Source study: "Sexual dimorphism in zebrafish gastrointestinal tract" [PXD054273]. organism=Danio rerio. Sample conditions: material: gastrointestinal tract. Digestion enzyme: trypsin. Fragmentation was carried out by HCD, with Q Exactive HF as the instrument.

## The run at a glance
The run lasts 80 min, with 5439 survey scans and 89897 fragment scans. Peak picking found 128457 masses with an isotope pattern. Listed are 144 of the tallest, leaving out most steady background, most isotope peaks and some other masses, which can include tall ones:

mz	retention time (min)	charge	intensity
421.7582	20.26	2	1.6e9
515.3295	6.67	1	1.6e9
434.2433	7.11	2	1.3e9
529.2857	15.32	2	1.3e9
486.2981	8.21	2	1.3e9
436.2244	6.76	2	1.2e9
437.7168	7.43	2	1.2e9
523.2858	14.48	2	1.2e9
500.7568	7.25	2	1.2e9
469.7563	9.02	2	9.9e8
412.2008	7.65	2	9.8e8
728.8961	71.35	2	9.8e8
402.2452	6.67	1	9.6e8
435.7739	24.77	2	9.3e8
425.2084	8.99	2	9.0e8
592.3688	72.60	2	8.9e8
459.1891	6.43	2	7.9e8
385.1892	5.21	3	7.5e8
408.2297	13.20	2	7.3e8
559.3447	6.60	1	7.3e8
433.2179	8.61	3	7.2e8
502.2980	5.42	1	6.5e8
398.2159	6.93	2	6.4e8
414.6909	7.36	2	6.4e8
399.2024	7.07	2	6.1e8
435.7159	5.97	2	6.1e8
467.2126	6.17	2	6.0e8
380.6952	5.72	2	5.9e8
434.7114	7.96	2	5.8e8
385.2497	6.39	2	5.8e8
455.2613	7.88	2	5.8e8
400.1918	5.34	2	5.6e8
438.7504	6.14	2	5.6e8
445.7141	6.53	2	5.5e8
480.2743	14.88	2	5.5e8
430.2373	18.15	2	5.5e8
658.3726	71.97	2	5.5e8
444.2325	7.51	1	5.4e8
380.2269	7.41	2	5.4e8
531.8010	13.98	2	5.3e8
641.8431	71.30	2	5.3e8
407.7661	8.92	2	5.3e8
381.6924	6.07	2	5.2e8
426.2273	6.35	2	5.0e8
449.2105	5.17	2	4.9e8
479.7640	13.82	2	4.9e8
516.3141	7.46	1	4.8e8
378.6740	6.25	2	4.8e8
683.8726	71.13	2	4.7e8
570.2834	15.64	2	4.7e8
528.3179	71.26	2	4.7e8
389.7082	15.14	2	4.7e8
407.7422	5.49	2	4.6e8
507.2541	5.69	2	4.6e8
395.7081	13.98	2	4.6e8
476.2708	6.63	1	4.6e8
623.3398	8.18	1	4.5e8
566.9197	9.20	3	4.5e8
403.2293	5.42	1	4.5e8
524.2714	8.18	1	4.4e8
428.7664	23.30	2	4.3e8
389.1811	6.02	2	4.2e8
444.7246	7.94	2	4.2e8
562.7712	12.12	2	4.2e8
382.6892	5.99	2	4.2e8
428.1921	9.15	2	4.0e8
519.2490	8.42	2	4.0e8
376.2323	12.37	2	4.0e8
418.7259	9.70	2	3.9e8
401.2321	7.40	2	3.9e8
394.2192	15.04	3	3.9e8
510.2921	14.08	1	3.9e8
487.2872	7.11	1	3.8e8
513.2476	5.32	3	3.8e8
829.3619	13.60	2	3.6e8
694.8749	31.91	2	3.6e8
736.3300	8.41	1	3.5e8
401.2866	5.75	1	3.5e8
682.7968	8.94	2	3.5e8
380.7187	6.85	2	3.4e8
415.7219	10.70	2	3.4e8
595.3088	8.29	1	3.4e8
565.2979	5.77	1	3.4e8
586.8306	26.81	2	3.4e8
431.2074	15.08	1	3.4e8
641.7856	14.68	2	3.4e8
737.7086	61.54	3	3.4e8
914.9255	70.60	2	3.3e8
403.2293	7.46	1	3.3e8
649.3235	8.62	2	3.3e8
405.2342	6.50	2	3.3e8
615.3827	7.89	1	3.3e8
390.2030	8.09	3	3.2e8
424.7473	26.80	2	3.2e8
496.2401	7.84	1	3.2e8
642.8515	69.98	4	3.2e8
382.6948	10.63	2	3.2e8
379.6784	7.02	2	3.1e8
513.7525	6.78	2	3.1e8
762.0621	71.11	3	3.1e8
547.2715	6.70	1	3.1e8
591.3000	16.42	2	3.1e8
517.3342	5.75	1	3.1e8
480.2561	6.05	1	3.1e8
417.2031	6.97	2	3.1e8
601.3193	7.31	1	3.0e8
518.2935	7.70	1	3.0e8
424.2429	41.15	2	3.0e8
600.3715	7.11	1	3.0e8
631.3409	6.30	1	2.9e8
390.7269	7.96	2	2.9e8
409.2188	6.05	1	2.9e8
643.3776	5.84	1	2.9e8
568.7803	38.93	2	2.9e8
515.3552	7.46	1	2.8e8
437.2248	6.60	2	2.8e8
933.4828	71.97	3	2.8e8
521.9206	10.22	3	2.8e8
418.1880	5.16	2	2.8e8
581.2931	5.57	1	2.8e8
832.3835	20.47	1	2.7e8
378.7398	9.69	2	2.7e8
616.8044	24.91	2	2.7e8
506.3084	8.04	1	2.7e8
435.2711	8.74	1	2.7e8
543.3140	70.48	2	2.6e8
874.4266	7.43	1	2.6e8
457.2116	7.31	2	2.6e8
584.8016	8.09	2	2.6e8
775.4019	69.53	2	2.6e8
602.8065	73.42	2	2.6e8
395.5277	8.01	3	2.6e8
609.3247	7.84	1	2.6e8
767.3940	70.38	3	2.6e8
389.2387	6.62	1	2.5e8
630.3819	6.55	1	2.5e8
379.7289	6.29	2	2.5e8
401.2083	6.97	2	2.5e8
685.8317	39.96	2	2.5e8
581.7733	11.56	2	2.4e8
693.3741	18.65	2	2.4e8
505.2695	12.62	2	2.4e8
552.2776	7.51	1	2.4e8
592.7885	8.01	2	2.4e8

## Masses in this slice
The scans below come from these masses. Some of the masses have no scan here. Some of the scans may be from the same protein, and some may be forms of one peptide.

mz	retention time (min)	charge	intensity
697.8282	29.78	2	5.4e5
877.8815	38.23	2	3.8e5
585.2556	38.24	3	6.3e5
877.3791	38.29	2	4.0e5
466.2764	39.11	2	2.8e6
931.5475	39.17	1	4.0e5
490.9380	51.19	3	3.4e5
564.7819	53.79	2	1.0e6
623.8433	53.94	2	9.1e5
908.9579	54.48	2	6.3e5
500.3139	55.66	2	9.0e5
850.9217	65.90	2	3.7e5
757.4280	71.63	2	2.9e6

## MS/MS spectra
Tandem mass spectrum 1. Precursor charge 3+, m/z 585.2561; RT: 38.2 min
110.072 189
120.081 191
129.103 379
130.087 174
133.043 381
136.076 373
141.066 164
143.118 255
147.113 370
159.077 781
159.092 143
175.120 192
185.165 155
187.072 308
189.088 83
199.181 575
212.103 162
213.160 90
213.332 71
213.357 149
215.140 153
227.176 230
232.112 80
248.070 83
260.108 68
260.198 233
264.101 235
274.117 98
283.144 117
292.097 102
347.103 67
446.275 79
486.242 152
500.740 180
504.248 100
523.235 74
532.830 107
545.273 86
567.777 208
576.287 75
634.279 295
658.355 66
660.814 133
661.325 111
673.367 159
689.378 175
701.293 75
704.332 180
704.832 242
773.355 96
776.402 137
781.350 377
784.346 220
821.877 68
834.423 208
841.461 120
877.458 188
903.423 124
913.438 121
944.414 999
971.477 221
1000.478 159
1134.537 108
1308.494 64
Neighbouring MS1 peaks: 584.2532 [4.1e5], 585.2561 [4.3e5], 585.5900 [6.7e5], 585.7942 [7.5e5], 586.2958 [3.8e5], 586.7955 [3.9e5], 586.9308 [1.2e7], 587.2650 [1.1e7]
What each peak is: y1 +K 147.113, y2 +I 260.198, y7 834.423, y8 +H 971.477, y8++ 486.242, y9 +Y 1134.537, y9++ 567.777, y10++ +W 660.814, y11++ +S 704.332, y12++ +C(+57.02) 784.346, y12+++ 523.235, b2 +DA 187.072, b3 +C(+57.02) 347.103, y1-H2O 129.103, y1-NH3 130.087, a2 159.077, immonium H 110.072, immonium C(cam) 133.043, immonium Y 136.076, immonium W 159.092, y11++ isotope 704.832
Interpretation: DAC(+57.02)SWYHDQTTEIK
Chance of being right: 99%

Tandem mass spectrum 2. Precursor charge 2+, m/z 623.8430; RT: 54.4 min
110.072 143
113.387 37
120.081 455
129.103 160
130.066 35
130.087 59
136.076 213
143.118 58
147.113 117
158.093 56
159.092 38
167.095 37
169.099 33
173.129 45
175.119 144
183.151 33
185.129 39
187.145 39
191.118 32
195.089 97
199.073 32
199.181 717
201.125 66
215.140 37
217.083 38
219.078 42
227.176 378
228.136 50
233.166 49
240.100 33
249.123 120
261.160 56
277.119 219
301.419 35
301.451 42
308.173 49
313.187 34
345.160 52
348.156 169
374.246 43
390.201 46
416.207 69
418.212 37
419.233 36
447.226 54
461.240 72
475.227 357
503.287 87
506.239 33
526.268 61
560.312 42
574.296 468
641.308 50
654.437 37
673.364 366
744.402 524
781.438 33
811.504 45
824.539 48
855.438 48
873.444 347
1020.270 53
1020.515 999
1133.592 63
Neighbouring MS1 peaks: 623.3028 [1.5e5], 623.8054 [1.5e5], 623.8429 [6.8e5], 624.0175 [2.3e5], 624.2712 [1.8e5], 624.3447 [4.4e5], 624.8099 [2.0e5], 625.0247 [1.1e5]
What each peak is: y1 +R 175.119, y4 +GNE 475.227, y5 +V 574.296, y6 +V 673.364, y7 +A 744.402, y8 +E 873.444, y9 +F 1020.515, y10 +I 1133.592, b2 +II 227.176, b3 +F 374.246, b4 +E 503.287, y1-NH3 158.093, y8-H2O 855.438, a2 199.181, internal-IF-CO 233.166, internal-FE-CO 249.123, internal-IF 261.160, internal-FE 277.119, internal-FEA 348.156, internal-IFE 390.201, internal-FEAV 447.226, internal-IFEA 461.240, immonium F 120.081
Interpretation: IIFEAVVGNER
Chance of being right: 99%

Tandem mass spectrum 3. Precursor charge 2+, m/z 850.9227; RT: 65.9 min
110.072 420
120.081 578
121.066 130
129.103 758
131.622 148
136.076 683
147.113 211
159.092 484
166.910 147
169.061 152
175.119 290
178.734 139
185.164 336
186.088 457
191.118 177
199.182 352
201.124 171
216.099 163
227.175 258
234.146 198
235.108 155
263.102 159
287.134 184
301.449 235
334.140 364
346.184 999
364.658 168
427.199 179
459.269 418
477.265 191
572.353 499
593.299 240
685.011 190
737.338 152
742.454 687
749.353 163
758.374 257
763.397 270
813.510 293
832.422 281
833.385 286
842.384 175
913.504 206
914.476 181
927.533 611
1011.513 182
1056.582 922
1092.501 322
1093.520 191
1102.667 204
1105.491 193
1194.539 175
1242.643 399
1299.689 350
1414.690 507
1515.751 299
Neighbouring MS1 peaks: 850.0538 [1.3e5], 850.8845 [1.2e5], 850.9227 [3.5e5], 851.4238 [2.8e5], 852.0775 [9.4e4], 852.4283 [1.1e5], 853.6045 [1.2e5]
What each peak is: y1 +R 175.119, y3 +GN 346.184, y4 +I 459.269, y5 +L 572.353, y7 +GL 742.454, y8 +A 813.510, y9 +N 927.533, y10 +E 1056.582, y11 +W 1242.643, y12 +G 1299.689, y13 +N(+0.98) 1414.690, y14 +T 1515.751, y14++ 758.374, b2 +GQ 186.088, b3 +T 287.134, b2-NH3 169.061, internal-LL-CO 199.182, internal-LL 227.175, immonium W 159.092
Interpretation: GQTN(+0.98)GWENAGLLIGNR
Chance of being right: 90%

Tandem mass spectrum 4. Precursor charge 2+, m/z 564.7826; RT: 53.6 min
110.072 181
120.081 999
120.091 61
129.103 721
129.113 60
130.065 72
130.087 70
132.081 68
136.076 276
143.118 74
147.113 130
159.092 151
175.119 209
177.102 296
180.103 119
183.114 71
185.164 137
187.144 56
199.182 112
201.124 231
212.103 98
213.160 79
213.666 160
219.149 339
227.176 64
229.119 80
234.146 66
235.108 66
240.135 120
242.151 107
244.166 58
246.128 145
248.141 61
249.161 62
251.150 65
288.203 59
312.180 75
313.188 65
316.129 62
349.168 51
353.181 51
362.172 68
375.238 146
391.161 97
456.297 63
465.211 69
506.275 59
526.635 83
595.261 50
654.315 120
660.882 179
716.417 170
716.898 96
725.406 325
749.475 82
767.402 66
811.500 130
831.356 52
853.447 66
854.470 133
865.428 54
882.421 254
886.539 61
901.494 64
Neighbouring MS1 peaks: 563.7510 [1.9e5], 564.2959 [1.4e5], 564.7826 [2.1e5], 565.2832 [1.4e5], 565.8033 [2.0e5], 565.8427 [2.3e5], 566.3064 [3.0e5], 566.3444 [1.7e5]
What each peak is: y1 +K 147.113, y2 +S 234.146, y3 +D 349.168, y6 +SFA 654.315, y7 +L 767.402, y8 +D 882.421, b3 +FVD 362.172, y1-H2O 129.103, y1-NH3 130.087, a2 219.149, immonium F 120.081
Interpretation: FVDLSFADSK
Chance of being right: 99%

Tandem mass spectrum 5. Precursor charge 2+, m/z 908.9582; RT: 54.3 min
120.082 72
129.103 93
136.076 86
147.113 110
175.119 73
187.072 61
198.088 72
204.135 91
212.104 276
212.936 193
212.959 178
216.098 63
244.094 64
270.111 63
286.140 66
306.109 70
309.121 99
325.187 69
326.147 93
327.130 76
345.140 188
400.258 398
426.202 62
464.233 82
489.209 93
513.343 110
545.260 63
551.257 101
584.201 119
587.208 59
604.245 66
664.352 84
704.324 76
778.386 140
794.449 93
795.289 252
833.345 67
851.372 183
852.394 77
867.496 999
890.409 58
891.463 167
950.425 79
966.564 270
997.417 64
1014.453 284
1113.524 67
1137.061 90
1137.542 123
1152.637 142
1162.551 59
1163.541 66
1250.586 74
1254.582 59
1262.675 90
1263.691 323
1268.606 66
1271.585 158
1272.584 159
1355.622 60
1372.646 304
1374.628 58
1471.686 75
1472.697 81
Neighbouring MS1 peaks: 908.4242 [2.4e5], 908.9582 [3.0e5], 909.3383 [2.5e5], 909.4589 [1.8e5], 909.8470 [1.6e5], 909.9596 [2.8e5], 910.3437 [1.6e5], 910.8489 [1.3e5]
What each peak is: y1 +K 147.113, y2 +G 204.135, y4 +PV 400.258, y5 +L 513.343, y8 +PEQ 867.496, y9 +V 966.564, y10 +W 1152.637, b9 950.425, y1-H2O 129.103, b3-H2O 244.094, b4-H2O 345.140, b8-H2O 833.345, internal-SSQW 489.209
Interpretation: SSSTSSQWVPEQLPVGK
Chance of being right: 90%
Probable second peptide in the scan: GTGEVTGTVYFNQEGEK (2+), giving b3 216.098, b6 545.260, y6 704.324, y8 1014.453, y9 1113.524, y12 1372.646

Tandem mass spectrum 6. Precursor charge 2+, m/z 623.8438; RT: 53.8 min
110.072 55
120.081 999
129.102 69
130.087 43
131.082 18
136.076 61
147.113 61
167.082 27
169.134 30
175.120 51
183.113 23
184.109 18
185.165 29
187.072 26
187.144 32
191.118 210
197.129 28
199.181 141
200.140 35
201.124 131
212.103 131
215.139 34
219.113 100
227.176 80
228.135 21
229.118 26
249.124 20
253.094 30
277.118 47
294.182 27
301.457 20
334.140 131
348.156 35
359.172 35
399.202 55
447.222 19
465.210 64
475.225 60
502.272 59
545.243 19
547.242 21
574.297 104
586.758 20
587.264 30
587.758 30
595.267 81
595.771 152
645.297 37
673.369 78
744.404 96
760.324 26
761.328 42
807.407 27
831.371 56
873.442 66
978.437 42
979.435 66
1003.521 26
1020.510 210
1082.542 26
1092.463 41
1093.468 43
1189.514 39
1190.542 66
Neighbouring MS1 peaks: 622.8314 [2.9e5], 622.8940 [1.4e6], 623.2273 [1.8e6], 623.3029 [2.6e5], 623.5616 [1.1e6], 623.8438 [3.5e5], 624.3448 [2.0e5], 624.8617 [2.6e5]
Same precursor as scan 2. The peaks in common include scan 2's b2, y1, y4, y5, y6, y7, y8 and y9.
What each peak is: y1 +R 175.120, y4 +GNE 475.225, y5 +V 574.297, y6 +V 673.369, y7 +A 744.404, y8 +E 873.442, y9 +F 1020.510, b2 +II 227.176, a2 199.181, internal-FE-CO 249.124, internal-FE 277.118, internal-FEA 348.156, internal-FEAV 447.222, immonium F 120.081
Interpretation: IIFEAVVGNER
Chance of being right: 99%

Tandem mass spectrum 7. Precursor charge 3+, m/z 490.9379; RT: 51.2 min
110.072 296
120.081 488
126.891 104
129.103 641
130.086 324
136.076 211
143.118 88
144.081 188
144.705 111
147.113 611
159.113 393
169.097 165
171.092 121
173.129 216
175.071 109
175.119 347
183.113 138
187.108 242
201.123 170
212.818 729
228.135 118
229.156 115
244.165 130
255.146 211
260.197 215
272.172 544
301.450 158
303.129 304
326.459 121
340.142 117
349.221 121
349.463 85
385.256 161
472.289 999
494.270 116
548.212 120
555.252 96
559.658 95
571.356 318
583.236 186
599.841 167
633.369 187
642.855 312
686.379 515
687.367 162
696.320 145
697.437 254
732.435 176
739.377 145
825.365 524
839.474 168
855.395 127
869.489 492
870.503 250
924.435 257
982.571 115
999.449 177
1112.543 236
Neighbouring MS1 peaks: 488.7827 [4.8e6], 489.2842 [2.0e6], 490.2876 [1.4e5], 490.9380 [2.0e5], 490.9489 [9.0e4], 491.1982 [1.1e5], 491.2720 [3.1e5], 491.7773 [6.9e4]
What each peak is: y1 +K 147.113, y2 +I 260.197, y5 +MEL 633.369, y6 +V 732.435, y7 +H 869.489, y8 +I 982.571, y11++ +SSQ 642.855, y12++ +S 686.379, b2 +VS 187.108, b7 739.377, y1-H2O 129.103, y1-NH3 130.086, b2-H2O 169.097, a2 159.113, internal-SSQ 303.129, immonium H 110.072
Interpretation: VSSSQIHVMELIK
Chance of being right: 99%

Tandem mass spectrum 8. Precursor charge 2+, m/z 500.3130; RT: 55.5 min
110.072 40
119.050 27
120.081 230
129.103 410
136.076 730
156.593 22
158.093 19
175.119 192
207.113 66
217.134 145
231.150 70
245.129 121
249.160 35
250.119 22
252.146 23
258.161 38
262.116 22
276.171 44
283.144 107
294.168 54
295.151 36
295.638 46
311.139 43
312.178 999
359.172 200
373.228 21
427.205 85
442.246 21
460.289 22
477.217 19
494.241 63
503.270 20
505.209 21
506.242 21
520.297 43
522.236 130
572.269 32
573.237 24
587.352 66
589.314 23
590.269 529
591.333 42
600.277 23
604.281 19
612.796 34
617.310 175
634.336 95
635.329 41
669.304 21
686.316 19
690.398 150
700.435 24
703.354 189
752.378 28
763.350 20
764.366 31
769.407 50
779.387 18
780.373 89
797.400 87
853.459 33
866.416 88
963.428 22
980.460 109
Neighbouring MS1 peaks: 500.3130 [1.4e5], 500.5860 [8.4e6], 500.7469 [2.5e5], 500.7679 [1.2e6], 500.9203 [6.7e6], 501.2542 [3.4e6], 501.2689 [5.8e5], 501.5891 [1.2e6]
What each peak is: y1 +R 175.119, y5 587.352, y6 +L 700.435, y1-NH3 158.093
Interpretation: LSVLVLEAR
Chance of being right: 90%
Probable second peptide in the scan: KFPFNYIYDHR (3+), giving b2 276.171, y2 312.178, y3 427.205, y4 590.269, b5 634.336, y5 703.354, b6 797.400, y6 866.416, y7 980.460

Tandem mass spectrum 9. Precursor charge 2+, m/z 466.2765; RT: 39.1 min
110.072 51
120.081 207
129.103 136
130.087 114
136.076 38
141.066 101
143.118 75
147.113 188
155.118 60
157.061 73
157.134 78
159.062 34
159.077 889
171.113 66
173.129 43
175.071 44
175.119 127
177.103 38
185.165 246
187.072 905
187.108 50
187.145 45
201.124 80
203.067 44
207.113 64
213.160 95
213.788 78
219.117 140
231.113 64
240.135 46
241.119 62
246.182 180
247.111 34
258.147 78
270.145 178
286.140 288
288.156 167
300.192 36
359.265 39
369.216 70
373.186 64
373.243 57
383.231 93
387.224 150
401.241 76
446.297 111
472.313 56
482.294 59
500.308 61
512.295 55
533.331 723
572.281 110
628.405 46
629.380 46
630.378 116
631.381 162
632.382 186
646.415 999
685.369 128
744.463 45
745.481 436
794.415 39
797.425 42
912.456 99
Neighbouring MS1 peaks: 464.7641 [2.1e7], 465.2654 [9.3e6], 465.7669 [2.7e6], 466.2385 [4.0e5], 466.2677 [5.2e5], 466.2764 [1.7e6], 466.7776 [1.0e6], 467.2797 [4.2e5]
What each peak is: y1 +K 147.113, y2 +V 246.182, y3 +L 359.265, y4 +S 446.297, y5 +S 533.331, y6 +I 646.415, y7 +V 745.481, y7++ 373.243, b2 +DA 187.072, b3 +V 286.140, y1-H2O 129.103, y1-NH3 130.087, y6-H2O 628.405, y6-NH3 629.380, a2 159.077, a3 258.147, internal-AV-CO 143.118, internal-SS-H2O 157.061, internal-AV 171.113, internal-IS-CO 173.129, internal-SS 175.071, internal-VI-CO 185.165, internal-IS 201.124, internal-VI 213.160, internal-ISS-H2O 270.145, internal-ISS 288.156, internal-VIS 300.192, internal-VISS 387.224, internal-ISSL 401.241
Interpretation: DAVISSLVK
Chance of being right: 99%

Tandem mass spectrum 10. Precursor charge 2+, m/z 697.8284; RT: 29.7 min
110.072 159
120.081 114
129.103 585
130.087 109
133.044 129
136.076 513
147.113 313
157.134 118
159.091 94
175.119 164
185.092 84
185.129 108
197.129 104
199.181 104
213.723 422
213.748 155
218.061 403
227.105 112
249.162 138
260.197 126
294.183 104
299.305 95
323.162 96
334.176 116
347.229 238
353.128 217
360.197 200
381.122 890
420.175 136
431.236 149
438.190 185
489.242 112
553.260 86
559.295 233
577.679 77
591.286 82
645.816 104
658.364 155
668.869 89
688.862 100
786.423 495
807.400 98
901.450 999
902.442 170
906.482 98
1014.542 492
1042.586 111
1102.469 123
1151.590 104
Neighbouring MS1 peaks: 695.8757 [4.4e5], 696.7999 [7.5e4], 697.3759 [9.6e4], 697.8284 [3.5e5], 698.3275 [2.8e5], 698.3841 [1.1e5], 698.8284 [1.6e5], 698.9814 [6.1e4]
What each peak is: y1 +R 175.119, y3 +GQ 360.197, y4 +A 431.236, y5 +Q 559.295, y6 +V 658.364, y8 +GA 786.423, y9 +D 901.450, y10 +L 1014.542, b2 +C(+57.02)G 218.061, b3 +Y 381.122, a1 133.044, a3 353.128, internal-GYL 334.176, immonium Y 136.076
Interpretation: C(+57.02)GYLDGAVQAGQR
Chance of being right: 99%

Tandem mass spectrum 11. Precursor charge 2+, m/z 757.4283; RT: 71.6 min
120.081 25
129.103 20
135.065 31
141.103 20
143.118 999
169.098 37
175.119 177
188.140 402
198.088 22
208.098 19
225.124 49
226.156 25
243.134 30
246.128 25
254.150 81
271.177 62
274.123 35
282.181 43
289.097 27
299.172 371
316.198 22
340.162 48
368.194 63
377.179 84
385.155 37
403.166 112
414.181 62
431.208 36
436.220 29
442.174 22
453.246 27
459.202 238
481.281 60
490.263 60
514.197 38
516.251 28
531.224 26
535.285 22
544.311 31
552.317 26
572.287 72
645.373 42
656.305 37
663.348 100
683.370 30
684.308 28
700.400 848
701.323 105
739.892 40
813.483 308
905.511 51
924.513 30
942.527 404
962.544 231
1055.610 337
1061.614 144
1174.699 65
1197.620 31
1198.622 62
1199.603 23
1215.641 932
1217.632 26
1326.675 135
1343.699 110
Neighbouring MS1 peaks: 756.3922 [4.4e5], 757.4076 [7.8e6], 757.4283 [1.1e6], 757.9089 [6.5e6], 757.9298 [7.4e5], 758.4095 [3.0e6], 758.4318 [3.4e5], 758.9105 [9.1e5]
What each peak is: y1 +R 175.119, y6 645.373, y8 +FI 905.511, y9 +G 962.544, y10 +V 1061.614, y11 +L 1174.699, b4 340.162, b5 +L 453.246, b6 +V 552.317, b5-NH3 436.220, b6-NH3 535.285, immonium F 120.081
Interpretation: GNPALVGFITGIQAR
Chance of being right: 90%

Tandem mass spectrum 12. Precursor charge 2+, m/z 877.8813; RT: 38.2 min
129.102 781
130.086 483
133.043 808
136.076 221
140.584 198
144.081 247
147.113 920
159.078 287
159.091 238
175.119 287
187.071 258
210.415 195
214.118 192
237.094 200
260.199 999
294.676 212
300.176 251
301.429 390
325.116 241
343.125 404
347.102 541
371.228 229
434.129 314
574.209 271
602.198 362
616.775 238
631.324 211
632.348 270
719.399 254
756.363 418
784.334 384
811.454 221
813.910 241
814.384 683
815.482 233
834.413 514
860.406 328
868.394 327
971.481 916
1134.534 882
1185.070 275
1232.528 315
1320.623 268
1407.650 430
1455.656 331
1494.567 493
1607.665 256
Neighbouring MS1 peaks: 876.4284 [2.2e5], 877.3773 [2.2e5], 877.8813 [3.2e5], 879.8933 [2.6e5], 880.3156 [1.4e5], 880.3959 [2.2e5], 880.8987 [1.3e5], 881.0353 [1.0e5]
What each peak is: y1 +K 147.113, y2 +I 260.199, y6 719.399, y7 +D 834.413, y8 +H 971.481, y9 +Y 1134.534, y10 +W 1320.623, y11 +S 1407.650, y12++ +C(+57.02) 784.334, b2 +DA 187.071, b3 +C(+57.02) 347.102, b4 +S 434.129, b12 1494.567, b13 +I 1607.665, y1-H2O 129.102, y1-NH3 130.086, y3-H2O 371.228, b5-H2O 602.198, a2 159.078, immonium C(cam) 133.043, immonium Y 136.076, immonium W 159.091
Interpretation: DAC(+57.02)SWYHDQTTEIK picked at isotope +1
Chance of being right: 99%

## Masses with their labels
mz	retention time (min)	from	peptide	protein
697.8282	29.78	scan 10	C(+57.02)GYLDGAVQAGQR	si:ch211-127i16.2
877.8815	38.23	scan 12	DAC(+57.02)SWYHDQTTEIK picked at isotope +1	si:ch211-106h4.4
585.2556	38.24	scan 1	DAC(+57.02)SWYHDQTTEIK	si:ch211-106h4.4
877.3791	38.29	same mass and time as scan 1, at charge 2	DAC(+57.02)SWYHDQTTEIK	si:ch211-106h4.4
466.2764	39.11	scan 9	DAVISSLVK	si:ch211-127i16.2
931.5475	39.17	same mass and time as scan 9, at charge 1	DAVISSLVK	si:ch211-127i16.2
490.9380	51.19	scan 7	VSSSQIHVMELIK	si:ch211-127i16.2
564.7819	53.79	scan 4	FVDLSFADSK	si:ch211-106h4.4
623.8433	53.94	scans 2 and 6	IIFEAVVGNER	si:ch211-106h4.4
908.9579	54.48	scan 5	SSSTSSQWVPEQLPVGK	si:ch211-106h4.4
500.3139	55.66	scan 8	LSVLVLEAR	si:ch211-127i16.2
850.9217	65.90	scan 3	GQTN(+0.98)GWENAGLLIGNR	si:ch211-106h4.4
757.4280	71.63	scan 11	GNPALVGFITGIQAR	si:ch211-127i16.2

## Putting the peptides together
- Scans 1, 2, 3, 4, 5, 6 and 12: 5 peptides of MAM and LDL-receptor class A domain-containing protein 1 (si:ch211-106h4.4, A0AC58HM55). These scans cover residues 152-167, 216-229, 324-333, 507-517 and 1739-1755 of its 2390 residues.
- Scans 7, 8, 9, 10 and 11: 5 peptides of Amine oxidase (si:ch211-127i16.2, A0A8M9Q381). These scans cover residues 31-39, 67-79, 345-359, 371-379 and 441-453 of its 523 residues.